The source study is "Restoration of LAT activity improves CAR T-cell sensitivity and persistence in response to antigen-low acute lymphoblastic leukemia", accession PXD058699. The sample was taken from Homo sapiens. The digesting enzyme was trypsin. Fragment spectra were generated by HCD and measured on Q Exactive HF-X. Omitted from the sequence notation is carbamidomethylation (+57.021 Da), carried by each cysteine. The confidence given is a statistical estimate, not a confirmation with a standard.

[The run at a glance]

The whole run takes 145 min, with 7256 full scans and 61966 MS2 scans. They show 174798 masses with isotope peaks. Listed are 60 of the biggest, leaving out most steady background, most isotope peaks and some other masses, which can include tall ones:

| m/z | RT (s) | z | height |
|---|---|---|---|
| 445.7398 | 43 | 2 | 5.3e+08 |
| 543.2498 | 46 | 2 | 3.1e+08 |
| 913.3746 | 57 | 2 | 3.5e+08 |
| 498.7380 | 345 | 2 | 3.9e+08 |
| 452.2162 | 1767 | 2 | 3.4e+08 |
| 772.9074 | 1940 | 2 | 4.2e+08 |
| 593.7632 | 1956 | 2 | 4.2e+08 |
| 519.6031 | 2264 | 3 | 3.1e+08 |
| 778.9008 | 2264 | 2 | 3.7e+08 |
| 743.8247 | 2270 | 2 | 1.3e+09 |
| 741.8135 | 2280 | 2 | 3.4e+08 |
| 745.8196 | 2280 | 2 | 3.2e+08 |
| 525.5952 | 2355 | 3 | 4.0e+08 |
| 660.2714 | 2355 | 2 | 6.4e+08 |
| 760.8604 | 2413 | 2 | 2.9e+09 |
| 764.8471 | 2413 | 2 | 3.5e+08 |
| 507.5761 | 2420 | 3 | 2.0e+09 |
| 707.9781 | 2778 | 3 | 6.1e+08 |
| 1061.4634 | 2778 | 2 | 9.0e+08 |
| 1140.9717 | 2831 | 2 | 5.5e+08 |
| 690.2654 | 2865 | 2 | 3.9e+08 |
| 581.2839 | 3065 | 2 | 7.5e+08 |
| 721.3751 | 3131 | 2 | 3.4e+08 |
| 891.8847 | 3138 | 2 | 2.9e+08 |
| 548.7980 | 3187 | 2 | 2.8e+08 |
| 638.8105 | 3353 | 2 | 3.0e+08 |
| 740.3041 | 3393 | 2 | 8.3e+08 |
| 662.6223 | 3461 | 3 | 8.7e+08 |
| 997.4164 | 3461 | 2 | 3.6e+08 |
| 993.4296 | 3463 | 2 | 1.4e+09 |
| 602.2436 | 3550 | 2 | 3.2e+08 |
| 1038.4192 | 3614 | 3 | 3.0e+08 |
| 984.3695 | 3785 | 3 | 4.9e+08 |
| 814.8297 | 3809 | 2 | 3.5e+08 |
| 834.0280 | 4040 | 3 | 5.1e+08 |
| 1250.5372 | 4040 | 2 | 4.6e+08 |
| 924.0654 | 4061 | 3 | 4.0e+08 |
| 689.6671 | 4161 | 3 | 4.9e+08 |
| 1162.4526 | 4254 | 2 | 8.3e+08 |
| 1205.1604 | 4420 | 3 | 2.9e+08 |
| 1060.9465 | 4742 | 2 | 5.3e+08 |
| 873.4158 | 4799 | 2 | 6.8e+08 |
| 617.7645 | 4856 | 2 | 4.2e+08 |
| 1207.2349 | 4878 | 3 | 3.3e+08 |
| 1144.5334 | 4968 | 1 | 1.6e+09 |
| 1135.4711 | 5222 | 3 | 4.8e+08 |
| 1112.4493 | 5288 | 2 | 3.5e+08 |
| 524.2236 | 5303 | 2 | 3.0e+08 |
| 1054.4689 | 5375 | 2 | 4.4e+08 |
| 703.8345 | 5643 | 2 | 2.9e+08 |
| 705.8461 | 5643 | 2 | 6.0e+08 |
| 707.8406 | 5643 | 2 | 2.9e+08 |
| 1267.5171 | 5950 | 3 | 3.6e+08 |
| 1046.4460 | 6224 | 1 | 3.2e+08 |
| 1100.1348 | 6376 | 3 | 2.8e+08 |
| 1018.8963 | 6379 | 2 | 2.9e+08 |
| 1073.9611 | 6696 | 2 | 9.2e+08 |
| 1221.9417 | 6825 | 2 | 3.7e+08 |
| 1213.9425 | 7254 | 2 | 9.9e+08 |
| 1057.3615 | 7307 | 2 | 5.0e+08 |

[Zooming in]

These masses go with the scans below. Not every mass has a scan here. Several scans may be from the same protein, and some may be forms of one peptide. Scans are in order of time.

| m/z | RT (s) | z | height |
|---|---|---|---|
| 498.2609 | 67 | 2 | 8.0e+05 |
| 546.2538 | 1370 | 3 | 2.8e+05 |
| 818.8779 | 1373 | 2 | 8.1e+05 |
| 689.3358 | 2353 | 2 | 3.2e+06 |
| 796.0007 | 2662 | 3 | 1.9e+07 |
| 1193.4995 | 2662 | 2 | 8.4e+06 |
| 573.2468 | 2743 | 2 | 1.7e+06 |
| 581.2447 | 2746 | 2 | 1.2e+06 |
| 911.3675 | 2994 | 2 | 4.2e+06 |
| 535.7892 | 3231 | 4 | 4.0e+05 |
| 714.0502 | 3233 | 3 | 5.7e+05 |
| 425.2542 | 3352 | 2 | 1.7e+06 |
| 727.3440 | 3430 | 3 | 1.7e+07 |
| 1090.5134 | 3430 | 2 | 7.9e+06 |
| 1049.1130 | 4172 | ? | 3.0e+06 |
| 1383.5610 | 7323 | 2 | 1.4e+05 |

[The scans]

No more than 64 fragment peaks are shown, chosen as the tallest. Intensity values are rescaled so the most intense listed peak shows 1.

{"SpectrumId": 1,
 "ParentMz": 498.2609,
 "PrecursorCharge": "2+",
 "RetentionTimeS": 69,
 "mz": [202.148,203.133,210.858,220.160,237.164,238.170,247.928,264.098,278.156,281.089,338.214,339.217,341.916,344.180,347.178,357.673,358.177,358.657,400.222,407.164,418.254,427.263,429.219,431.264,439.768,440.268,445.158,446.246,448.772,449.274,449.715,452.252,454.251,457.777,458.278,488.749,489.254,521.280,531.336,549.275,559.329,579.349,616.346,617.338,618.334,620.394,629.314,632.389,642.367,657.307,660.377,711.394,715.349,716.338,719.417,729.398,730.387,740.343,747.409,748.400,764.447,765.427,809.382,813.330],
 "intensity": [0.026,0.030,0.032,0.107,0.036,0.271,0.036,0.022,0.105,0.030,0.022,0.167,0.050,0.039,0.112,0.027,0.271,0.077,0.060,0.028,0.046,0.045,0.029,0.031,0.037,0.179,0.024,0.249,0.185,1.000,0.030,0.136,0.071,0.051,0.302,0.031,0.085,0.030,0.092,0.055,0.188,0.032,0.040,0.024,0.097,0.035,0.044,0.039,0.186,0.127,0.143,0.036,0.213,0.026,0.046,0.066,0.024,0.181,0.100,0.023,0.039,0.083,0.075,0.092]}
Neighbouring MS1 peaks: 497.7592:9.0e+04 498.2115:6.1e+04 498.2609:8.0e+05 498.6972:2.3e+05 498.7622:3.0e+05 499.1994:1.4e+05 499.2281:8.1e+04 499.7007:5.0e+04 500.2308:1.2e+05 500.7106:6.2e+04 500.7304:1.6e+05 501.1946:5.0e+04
Interpreted peaks:
449.27	prec-H3PO4++
238.17	y_2
446.25	b_4-H3PO4
559.33	b_5-H3PO4
740.34	b_6-H2O
339.22	y_3
660.38	b_6-H3PO4
657.31	b_5
347.18	b_3-H3PO4
220.16	y_2-H2O
278.16	b_2
747.41	b_7-H3PO4
489.25	prec-H2O++
629.31	a_5
620.39	y_6-H3PO4
445.16	b_3
264.10	b_4-NH3++
Sequences that fit:
1. R[Label:13C(6)]DS[Phospho]VLTSK[Label:2H(4)]	near certain, 99%
Protein: DnaJ homolog subfamily C member 8 (DNAJC8, O75937)

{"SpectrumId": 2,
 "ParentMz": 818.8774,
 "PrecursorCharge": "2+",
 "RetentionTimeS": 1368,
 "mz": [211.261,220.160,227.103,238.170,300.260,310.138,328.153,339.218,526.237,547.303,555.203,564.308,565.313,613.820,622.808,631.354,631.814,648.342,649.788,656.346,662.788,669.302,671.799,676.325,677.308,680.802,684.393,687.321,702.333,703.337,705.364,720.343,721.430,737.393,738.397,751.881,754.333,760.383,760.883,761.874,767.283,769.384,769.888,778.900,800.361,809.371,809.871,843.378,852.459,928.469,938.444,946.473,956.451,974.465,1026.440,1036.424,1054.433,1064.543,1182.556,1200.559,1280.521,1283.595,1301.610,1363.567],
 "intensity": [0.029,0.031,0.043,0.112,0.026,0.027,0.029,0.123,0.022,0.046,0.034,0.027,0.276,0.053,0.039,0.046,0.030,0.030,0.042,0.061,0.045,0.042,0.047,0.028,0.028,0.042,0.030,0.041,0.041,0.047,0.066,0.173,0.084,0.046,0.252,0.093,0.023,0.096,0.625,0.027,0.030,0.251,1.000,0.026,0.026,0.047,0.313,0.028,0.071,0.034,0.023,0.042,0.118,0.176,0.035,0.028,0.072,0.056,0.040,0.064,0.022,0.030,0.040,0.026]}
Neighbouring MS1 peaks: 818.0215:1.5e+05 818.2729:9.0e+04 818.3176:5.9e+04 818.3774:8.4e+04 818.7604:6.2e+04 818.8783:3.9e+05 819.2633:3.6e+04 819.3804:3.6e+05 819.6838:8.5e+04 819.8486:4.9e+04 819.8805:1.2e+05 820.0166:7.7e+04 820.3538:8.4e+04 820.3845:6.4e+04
Interpreted peaks:
769.89	prec-H3PO4++
809.87	prec-H2O++
565.31	y_5
974.47	b_9-H3PO4
339.22	y_3
238.17	y_2
1054.43	b_9-H2O
852.46	y_8
705.36	y_13-H3PO4++
1200.56	b_11-H3PO4
1064.54	y_10
547.30	y_5-H2O
227.10	int(PE)
687.32	b_6-H3PO4
1301.61	b_12-H3PO4
555.20	b_4-H2O
220.16	y_2-H2O
767.28	b_6-H2O
648.34	y_12-H3PO4++
328.15	int(PET)
310.14	int(PET-H2O)
1280.52	b_11-H2O
Sequences that fit:
1. ENS[Phospho]R[Label:13C(6)]PDSSLPETSK[Label:2H(4)]	near certain, 99%
Protein: DNA repair protein XRCC4 (XRCC4, Q13426)

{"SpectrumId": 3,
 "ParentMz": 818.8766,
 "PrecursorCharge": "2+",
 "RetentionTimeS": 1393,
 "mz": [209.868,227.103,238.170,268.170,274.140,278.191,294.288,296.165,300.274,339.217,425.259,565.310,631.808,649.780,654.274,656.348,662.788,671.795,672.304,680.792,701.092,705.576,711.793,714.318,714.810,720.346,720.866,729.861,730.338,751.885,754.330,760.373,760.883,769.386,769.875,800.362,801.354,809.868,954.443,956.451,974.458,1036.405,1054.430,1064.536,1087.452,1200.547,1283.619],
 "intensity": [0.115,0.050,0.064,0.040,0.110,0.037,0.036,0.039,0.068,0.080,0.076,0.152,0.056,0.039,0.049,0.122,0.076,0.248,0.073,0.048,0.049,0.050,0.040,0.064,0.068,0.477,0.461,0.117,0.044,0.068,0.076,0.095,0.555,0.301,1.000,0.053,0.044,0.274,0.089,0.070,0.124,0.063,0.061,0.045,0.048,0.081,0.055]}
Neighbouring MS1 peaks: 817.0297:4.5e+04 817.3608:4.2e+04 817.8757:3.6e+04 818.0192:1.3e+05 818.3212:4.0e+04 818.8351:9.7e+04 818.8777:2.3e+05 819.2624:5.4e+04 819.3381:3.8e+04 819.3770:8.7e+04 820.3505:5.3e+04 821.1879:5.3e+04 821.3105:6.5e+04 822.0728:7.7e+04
The same precursor as scan 2 and at about the same time. Recurring here: scan 2's y_2, y_3, y_5 and y_10.
Interpreted peaks:
769.88	prec-H3PO4++
809.87	prec-H2O++
565.31	y_5
974.46	b_9-H3PO4
1200.55	b_11-H3PO4
339.22	y_3
238.17	y_2
1054.43	b_9-H2O
1064.54	y_10
649.78	b_11++
Sequences that fit:
1. ENS[Phospho]R[Label:13C(6)]PDSSLPETSK[Label:2H(4)]	toss-up, 55%
2. ENSR[Label:13C(6)]PDS[Phospho]SLPETSK[Label:2H(4)]	long shot, 5%
3. something unlisted	toss-up, 40%
Protein: DNA repair protein XRCC4 (XRCC4, Q13426), if the peptide is right

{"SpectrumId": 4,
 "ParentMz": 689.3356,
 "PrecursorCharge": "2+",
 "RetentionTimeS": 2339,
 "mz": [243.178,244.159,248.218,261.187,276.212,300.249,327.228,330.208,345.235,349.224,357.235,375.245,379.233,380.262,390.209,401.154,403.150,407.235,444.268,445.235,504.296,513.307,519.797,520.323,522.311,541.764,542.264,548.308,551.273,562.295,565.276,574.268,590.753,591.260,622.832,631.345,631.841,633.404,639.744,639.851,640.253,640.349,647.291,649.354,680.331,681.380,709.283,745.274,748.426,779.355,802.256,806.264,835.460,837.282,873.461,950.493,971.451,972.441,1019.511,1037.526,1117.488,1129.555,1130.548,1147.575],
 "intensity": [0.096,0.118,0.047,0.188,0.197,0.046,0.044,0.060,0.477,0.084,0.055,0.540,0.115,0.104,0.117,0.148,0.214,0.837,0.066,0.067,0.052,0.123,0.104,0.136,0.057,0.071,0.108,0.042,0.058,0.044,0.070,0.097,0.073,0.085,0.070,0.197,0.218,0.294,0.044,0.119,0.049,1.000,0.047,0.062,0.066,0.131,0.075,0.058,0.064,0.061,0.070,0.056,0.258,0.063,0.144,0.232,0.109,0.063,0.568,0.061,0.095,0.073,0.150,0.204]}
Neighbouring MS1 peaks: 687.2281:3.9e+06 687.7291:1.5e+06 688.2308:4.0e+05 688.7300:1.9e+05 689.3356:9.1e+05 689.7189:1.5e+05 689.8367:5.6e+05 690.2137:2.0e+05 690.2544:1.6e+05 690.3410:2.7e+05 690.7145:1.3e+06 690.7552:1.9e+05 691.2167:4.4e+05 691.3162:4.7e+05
Interpreted peaks:
640.35	prec-H3PO4++
407.24	y_3
1019.51	y_9-H3PO4
633.40	y_5
835.46	y_7
950.49	y_8
1147.58	y_10-H3PO4
261.19	b_2
873.46	b_8-H3PO4
520.32	y_4
244.16	b_2-NH3
390.21	y_3-NH3
971.45	b_8
243.18	b_2-H2O
1117.49	y_9
590.75	b_10-NH3++
445.24	b_4-H3PO4
680.33	prec-H2O++
748.43	y_6
330.21	b_3-H3PO4
745.27	b_6
647.29	b_6-H3PO4
Sequences that fit:
1. K[Label:2H(4)]QS[Phospho]DSDLIPER[Label:13C(6)]	near certain, 99%
Protein: TBC1 domain family member 14 (TBC1D14, Q9P2M4)

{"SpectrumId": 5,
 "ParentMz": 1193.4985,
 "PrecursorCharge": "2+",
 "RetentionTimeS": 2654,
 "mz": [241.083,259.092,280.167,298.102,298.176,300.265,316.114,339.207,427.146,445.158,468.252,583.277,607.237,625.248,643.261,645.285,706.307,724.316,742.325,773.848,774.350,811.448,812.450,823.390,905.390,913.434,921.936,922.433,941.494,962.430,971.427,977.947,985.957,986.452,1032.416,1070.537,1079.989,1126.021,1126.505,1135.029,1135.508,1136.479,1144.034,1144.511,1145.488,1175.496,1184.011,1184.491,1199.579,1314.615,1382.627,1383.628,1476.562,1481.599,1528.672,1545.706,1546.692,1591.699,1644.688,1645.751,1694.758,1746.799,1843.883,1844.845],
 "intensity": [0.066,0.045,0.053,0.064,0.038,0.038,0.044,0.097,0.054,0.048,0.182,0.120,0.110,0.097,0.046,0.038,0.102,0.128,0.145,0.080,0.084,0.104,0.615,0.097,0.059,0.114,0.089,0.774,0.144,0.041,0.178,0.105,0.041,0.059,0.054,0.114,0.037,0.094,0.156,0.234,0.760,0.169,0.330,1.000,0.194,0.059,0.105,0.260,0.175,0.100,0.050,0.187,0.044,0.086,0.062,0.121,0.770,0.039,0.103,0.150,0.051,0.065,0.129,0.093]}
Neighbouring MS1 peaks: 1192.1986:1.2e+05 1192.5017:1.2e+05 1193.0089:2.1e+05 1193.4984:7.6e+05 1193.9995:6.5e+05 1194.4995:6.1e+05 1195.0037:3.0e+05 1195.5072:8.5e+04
Interpreted peaks:
1144.51	prec-H3PO4++
922.43	y_16-H3PO4++
1546.69	y_13-H3PO4
812.45	y_7
1184.49	prec-H2O++
1383.63	y_12-H3PO4
468.25	y_4
971.43	y_16++
1199.58	y_10
1645.75	y_14-H3PO4
742.33	b_7
941.49	y_8
724.32	b_7-H2O
583.28	y_5
1070.54	y_9
1644.69	y_13
1314.62	y_11
339.21	y_3
625.25	b_6-H2O
823.39	y_14-H3PO4++
1481.60	y_12
774.35	y_13-H3PO4++ iso1
773.85	y_13-H3PO4++
241.08	int(EE-H2O)
1746.80	y_15-H3PO4
298.10	b_3-H2O
905.39	b_8
427.15	b_4-H2O
280.17	int(PTV-H2O)
445.16	b_4
643.26	b_6
259.09	int(EE)
316.11	b_3
1476.56	b_13-H3PO4
298.18	int(PTV)
1079.99	y_19-H3PO4++
Sequences that fit:
1. EGEEPTVYS[Phospho]DEEEPK[Label:2H(4)]DESAR[Label:13C(6)]	near certain, 98%
Protein: Membrane-associated progesterone receptor component 1 (PGRMC1, O00264)

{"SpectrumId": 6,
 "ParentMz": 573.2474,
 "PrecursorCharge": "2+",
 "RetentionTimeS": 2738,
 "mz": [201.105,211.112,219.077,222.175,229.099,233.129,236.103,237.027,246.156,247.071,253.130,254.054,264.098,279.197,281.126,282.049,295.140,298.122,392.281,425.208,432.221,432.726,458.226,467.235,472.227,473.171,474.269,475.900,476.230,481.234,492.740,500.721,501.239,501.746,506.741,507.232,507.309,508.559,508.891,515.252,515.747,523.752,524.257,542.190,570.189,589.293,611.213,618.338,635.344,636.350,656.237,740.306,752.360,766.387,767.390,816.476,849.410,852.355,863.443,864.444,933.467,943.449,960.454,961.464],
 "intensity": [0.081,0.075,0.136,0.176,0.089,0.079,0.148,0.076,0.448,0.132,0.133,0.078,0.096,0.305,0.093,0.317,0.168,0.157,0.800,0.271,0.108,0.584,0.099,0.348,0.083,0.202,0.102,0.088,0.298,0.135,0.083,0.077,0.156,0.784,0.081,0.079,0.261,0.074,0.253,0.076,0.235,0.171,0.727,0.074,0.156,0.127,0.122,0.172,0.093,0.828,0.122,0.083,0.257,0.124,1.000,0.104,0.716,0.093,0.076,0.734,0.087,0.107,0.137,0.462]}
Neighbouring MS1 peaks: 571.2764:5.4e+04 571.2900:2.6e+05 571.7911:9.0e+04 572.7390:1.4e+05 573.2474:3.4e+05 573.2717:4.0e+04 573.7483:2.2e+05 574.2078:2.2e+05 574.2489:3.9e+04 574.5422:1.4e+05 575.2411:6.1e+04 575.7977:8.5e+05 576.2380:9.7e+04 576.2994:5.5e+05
Interpreted peaks:
767.39	y_7
636.35	y_6
392.28	y_4
864.44	y_8
524.26	prec-H3PO4++
432.73	y_8++
467.24	y_9-H3PO4++
282.05	b_2
279.20	y_3
507.31	y_5
473.17	int(PMED)
222.18	y_2
618.34	y_6-H2O
656.24	b_6-H3PO4
281.13	b_3-H3PO4
229.10	int(PM)
933.47	y_9-H3PO4
201.11	int(PM-CO)
254.05	a_2
Sequences that fit:
1. NS[Phospho]PMEDLGAK[Label:2H(4)]	near certain, 99%
Protein: TBC1 domain family member 9B (TBC1D9B, Q66K14)

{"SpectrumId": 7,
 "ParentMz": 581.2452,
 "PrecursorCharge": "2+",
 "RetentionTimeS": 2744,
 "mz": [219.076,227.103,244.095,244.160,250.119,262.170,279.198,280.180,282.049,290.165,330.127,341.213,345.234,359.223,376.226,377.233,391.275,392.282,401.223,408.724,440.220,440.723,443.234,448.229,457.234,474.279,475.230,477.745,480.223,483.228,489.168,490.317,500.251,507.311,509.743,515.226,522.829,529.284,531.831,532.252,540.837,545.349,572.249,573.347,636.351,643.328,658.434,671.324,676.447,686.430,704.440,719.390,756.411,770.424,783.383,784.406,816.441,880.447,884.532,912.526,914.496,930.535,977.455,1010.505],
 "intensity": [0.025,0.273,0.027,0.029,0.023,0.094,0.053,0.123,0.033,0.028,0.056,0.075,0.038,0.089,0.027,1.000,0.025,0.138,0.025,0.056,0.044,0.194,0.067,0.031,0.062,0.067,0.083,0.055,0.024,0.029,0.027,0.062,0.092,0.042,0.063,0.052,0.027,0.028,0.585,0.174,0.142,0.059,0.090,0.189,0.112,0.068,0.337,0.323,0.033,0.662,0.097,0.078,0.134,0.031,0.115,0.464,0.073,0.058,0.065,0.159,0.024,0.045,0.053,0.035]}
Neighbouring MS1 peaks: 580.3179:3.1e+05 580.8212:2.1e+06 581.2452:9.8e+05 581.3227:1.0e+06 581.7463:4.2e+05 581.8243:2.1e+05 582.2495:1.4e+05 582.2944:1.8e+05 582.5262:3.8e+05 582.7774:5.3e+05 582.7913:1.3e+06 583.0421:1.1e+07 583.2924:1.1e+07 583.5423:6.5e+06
Against scan 6, the neutral mass is about 16.00 Da heavier. Recurring here: that scan's b_2, y_3, y_4, y_5 and y_6. Shifted by that mass, divided by the ion's charge: scan 6's y_7 to 783.38, y_8 to 880.45, y_8++ to 440.72.
Interpreted peaks:
440.72	y_8++
532.25	prec-H3PO4++
392.28	y_4
783.38	y_7
636.35	y_6
262.17	y_3-NH3
572.25	prec-H2O++
475.23	y_9-H3PO4++
719.39	y_7-CH4SO
816.44	y_8-CH4SO
880.45	y_8
408.72	y_8-CH4SO++
279.20	y_3
515.23	y_9-H2O++
507.31	y_5
282.05	b_2
Sequences that fit:
1. NS[Phospho]PM[Oxidation]EDLGAK[Label:2H(4)]	near certain, 99%
Protein: TBC1 domain family member 9B (TBC1D9B, Q66K14)

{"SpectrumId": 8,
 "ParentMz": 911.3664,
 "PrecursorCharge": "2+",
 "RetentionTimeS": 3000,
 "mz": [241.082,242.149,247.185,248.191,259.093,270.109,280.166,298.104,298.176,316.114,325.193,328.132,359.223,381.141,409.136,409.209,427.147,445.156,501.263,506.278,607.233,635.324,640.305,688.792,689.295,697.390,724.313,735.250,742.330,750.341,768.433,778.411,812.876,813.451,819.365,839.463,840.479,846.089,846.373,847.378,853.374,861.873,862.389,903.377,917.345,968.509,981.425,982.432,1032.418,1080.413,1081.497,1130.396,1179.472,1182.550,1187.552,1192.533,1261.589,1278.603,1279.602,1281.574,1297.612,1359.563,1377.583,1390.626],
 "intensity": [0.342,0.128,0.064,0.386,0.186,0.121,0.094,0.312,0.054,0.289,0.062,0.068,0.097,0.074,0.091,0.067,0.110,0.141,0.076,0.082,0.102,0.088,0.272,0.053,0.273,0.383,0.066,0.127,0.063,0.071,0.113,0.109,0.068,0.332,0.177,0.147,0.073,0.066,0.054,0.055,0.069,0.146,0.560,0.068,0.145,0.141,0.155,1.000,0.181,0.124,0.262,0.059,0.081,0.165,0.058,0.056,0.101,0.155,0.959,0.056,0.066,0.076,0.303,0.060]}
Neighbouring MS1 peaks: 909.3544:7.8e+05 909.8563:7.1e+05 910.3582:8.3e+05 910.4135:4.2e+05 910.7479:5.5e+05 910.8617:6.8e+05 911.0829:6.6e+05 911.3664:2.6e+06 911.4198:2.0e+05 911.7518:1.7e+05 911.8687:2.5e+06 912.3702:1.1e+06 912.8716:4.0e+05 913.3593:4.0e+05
Against scan 5, the neutral mass is about 564.26 Da lighter. The peaks in common include that scan's b_3, b_4 and b_7. Moved by the same mass: scan 5's y_7 to 248.19 (y_2 here), y_9 to 506.28 (y_4 here), y_10 to 635.32 (y_5 here), y_11 to 750.34 (y_6 here), y_12 to 917.35 (y_7 here).
Interpreted peaks:
982.43	y_8-H3PO4
1279.60	y_11-H3PO4
862.39	prec-H3PO4++
248.19	y_2
241.08	int(EE-H2O)
298.10	b_3-H2O
1377.58	y_11
316.11	b_3
689.30	y_11++
640.31	y_11-H3PO4++
1081.50	y_9-H3PO4
259.09	int(EE)
819.37	y_7-H3PO4
1182.55	y_10-H3PO4
917.35	y_7
445.16	b_4
1080.41	y_8
427.15	b_4-H2O
359.22	y_3-H2O
280.17	int(PTV-H2O)
635.32	y_5
506.28	y_4
1179.47	y_9
1359.56	y_11-H2O
750.34	y_6
724.31	b_7-H2O
742.33	b_7
298.18	int(PTV)
Sequences that fit:
1. EGEEPTVYS[Phospho]DEEEPK[Label:2H(4)]	very likely, 95%
Protein: Membrane-associated progesterone receptor component 1 (PGRMC1, O00264)

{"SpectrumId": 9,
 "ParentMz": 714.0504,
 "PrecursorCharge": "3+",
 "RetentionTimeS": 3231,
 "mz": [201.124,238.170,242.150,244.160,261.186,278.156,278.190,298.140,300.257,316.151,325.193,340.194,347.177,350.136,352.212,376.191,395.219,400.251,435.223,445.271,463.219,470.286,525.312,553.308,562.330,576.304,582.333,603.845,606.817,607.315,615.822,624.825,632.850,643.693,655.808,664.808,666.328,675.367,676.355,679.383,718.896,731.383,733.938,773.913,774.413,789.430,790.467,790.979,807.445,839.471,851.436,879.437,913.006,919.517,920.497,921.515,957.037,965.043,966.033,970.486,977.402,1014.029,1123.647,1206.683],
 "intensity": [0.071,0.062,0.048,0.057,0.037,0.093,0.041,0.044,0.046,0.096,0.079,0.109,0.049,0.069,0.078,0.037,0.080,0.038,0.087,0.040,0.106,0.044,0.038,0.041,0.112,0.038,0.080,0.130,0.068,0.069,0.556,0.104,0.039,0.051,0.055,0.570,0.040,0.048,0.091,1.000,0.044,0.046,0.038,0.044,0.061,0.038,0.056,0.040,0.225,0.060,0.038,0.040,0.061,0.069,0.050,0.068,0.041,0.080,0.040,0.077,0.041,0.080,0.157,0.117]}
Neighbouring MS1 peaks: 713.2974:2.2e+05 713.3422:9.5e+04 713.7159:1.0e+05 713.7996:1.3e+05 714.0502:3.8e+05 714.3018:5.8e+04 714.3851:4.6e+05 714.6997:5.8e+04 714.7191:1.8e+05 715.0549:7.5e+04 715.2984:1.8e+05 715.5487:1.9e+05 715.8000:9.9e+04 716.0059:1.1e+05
Interpreted peaks:
679.38	y_7
807.45	y_8
1123.65	y_11
603.85	y_12-H3PO4++
1206.68	y_12-H3PO4
562.33	y_11++
340.19	y_7++
463.22	b_4
316.15	b_3
676.36	y_18+++
435.22	a_4
965.04	y_18-H3PO4++
1014.03	y_18++
395.22	y_8-H2O++
582.33	y_6
325.19	y_3
201.12	b_2
350.14	int(SDF)
919.52	b_8-H3PO4
921.52	y_17-H3PO4++
774.41	y_14-NH3++
913.01	y_16++
839.47	y_15++
242.15	int(LQ)
731.38	b_12++
718.90	y_13++
773.91	y_14-H2O++
470.29	y_9++
298.14	b_3-H2O
445.27	int(PSK[Label:2H(4)]Q)
789.43	y_8-H2O
576.30	b_5
733.94	y_14-H3PO4++
525.31	y_5
261.19	int(QK[Label:2H(4)])
Sequences that fit:
1. ISDFLQK[Label:2H(4)]T[Phospho]PSK[Label:2H(4)]QPGSIGSR[Label:13C(6)]	near certain, 99%
Protein: TBC1 domain family member 9B (TBC1D9B, Q66K14)

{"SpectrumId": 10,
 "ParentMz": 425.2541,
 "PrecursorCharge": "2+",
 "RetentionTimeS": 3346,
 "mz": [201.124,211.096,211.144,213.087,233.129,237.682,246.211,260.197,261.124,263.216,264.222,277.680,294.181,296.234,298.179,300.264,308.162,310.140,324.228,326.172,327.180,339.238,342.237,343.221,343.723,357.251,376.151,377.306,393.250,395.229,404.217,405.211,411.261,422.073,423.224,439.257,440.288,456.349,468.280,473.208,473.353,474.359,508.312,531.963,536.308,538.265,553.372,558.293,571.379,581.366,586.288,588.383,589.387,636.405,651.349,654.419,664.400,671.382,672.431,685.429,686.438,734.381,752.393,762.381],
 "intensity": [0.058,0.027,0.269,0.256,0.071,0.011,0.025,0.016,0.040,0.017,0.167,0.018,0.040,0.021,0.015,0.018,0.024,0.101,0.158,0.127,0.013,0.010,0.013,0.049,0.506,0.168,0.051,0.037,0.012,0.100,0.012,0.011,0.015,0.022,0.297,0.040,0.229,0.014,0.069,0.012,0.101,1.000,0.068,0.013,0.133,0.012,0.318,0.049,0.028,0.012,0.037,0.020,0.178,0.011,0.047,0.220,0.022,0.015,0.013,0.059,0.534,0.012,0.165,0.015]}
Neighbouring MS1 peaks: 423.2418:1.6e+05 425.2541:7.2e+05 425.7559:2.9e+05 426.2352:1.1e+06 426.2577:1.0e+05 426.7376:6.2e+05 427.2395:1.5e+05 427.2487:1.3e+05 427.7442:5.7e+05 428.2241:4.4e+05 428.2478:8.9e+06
Interpreted peaks:
474.36	y_4
686.44	y_6
343.72	y_6++
423.22	int(PDPL)
211.14	int(PL)
213.09	int(PD)
589.39	y_5
264.22	y_2
324.23	int(PLI)
536.31	int(PDPLI)
326.17	int(DPL)
310.14	int(PDP)
233.13	a_2
376.15	b_3
558.29	a_5
261.12	b_2
439.26	int(DPLI)
586.29	b_5
377.31	y_3
571.38	y_5-H2O
246.21	y_2-H2O
456.35	y_4-H2O
473.21	b_4
237.68	y_4++
Sequences that fit:
1. YPDPLIK[Label:2H(4)]	near certain, 99%
Protein: Small ribosomal subunit protein eS4, Y isoform 2 (RPS4Y2, Q8TD47) (or a close relative)

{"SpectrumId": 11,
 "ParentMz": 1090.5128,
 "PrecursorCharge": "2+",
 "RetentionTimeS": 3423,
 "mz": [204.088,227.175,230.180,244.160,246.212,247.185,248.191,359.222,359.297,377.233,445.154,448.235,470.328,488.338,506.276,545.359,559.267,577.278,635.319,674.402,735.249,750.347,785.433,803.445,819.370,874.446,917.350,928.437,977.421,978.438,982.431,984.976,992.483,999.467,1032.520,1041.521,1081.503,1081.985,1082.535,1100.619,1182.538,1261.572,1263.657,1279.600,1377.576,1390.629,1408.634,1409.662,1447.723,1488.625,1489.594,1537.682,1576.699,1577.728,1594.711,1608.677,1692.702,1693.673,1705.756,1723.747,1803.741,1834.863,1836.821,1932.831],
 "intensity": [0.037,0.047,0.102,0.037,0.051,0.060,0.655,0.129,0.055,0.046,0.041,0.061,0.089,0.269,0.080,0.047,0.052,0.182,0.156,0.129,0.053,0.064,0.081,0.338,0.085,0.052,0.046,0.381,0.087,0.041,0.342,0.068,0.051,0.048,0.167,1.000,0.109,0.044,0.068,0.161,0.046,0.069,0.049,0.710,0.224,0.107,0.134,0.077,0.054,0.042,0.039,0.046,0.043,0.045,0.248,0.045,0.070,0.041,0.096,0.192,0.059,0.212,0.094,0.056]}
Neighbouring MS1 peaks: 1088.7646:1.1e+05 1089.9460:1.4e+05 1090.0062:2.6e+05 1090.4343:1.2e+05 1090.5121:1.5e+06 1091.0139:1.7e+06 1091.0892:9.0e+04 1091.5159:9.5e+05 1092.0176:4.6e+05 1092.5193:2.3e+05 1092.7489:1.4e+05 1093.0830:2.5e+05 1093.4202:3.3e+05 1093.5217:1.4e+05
Compared with scan 8, the neutral mass is about 358.29 Da heavier. Recurring here: that scan's y_2, y_4, y_5, y_6, y_7 and y_11. Moved by the same mass: that scan's b_3 to 674.40 (b_6 here), b_4 to 803.45 (b_7 here), b_7 to 1100.62 (b_10 here).
Interpreted peaks:
1041.52	prec-H3PO4++
1279.60	y_11-H3PO4
248.19	y_2
928.44	y_16-H3PO4++
982.43	y_8-H3PO4
803.45	b_7
488.34	b_4
1594.71	y_14-H3PO4
1377.58	y_11
1834.86	b_16-H3PO4
1723.75	y_15-H3PO4
1100.62	b_10
635.32	y_5
1408.63	y_12-H3PO4
359.22	y_3-H2O
674.40	b_6
1081.50	prec-H2O++
230.18	y_2-H2O
470.33	b_4-H2O
977.42	y_16++
819.37	y_7-H3PO4
785.43	b_7-H2O
506.28	y_4
984.98	y_17-H3PO4++
750.35	y_6
448.24	int(K[Label:2H(4)]EGE)
1932.83	b_16
359.30	b_3
1447.72	b_13-H3PO4
246.21	int(LK[Label:2H(4)])
227.18	b_2
545.36	b_5
1537.68	y_13-H3PO4
1182.54	y_10-H3PO4
917.35	y_7
377.23	y_3
445.15	int(EGEE)
1489.59	y_12-NH3
Sequences that fit:
1. LLK[Label:2H(4)]EGEEPTVYS[Phospho]DEEEPK[Label:2H(4)]	near certain, 99%
Protein: Membrane-associated progesterone receptor component 1 (PGRMC1, O00264)

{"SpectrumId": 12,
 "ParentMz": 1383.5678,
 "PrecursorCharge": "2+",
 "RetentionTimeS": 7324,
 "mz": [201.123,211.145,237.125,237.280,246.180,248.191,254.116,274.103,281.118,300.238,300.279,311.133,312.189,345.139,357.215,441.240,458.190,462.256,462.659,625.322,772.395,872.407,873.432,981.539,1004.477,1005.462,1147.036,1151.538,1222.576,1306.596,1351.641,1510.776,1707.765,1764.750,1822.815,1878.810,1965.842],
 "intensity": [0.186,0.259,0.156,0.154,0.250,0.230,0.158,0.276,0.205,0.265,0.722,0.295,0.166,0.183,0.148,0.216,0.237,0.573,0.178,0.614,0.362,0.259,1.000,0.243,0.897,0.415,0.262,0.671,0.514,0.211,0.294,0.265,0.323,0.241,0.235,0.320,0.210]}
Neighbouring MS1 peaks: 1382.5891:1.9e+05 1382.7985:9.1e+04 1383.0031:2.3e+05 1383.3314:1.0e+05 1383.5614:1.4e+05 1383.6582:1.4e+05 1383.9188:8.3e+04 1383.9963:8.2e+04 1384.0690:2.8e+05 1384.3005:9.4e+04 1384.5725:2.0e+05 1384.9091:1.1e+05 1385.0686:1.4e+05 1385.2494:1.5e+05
Interpreted peaks:
873.43	y_7
1004.48	y_8
1151.54	y_9
625.32	y_5
462.26	y_4
1222.58	y_10
772.40	y_6
1707.77	y_15-H3PO4
1878.81	y_18-H3PO4
311.13	b_4-H2O
1351.64	y_11
274.10	int(SGE)
246.18	y_2
1764.75	y_16-H3PO4
458.19	b_5
1965.84	y_19-H3PO4
345.14	int(ASGE)
254.12	b_3-H2O
357.22	y_3-H2O
Sequences that fit:
1. [Acetyl]-AASGESGTSGGGGS[Phospho]TEEAFMTFYSEVK	toss-up, 60%
2. [Acetyl]-AASGESGTSGGGGST[Phospho]EEAFMTFYSEVK	long shot, 20%
3. [Acetyl]-AASGESGTS[Phospho]GGGGSTEEAFMTFYSEVK	long shot, 10%
Protein: DnaJ homolog subfamily C member 8 (DNAJC8, O75937)

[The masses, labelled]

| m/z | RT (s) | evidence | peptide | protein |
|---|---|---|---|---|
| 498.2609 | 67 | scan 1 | R[Label:13C(6)]DS[Phospho]VLTSK[Label:2H(4)] | DNAJC8 |
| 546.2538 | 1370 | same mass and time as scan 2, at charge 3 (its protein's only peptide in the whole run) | ENS[Phospho]R[Label:13C(6)]PDSSLPETSK[Label:2H(4)] | XRCC4 (rests on one peptide) |
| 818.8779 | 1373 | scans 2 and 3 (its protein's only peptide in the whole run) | ENS[Phospho]R[Label:13C(6)]PDSSLPETSK[Label:2H(4)] | XRCC4 (rests on one peptide) |
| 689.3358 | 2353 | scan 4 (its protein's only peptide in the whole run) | K[Label:2H(4)]QS[Phospho]DSDLIPER[Label:13C(6)] | TBC1D14 (rests on one peptide) |
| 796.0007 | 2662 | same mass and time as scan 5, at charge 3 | EGEEPTVYS[Phospho]DEEEPK[Label:2H(4)]DESAR[Label:13C(6)] | PGRMC1 |
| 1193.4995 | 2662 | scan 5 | EGEEPTVYS[Phospho]DEEEPK[Label:2H(4)]DESAR[Label:13C(6)] | PGRMC1 |
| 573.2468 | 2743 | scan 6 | NS[Phospho]PMEDLGAK[Label:2H(4)] | TBC1D9B |
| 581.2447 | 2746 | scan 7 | NS[Phospho]PM[Oxidation]EDLGAK[Label:2H(4)] | TBC1D9B |
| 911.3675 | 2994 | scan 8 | EGEEPTVYS[Phospho]DEEEPK[Label:2H(4)] | PGRMC1 |
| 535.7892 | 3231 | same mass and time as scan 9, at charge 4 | ISDFLQK[Label:2H(4)]T[Phospho]PSK[Label:2H(4)]QPGSIGSR[Label:13C(6)] | TBC1D9B |
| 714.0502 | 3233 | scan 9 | ISDFLQK[Label:2H(4)]T[Phospho]PSK[Label:2H(4)]QPGSIGSR[Label:13C(6)] | TBC1D9B |
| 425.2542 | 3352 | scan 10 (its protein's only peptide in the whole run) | YPDPLIK[Label:2H(4)] | RPS4Y2 (or a close relative) (rests on one peptide) |
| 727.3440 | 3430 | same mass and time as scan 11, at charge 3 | LLK[Label:2H(4)]EGEEPTVYS[Phospho]DEEEPK[Label:2H(4)] | PGRMC1 |
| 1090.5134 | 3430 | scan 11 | LLK[Label:2H(4)]EGEEPTVYS[Phospho]DEEEPK[Label:2H(4)] | PGRMC1 |
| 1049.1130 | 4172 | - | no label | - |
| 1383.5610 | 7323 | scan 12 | [Acetyl]-AASGESGTSGGGGS[Phospho]TEEAFMTFYSEVK (site uncertain) | DNAJC8 |

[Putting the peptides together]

- Scans 1 and 12: 2 peptides of DnaJ homolog subfamily C member 8 (DNAJC8, O75937). These scans cover residues 2-28 and 33-40 of its 253 residues.
- Scans 5, 8 and 11: 3 peptides of Membrane-associated progesterone receptor component 1 (PGRMC1, O00264). These scans cover residues 170-192 of its 195 residues.
- Scans 6, 7 and 9: 2 peptides of TBC1 domain family member 9B (TBC1D9B, Q66K14). These scans cover residues 390-408 and 462-471 of its 1250 residues.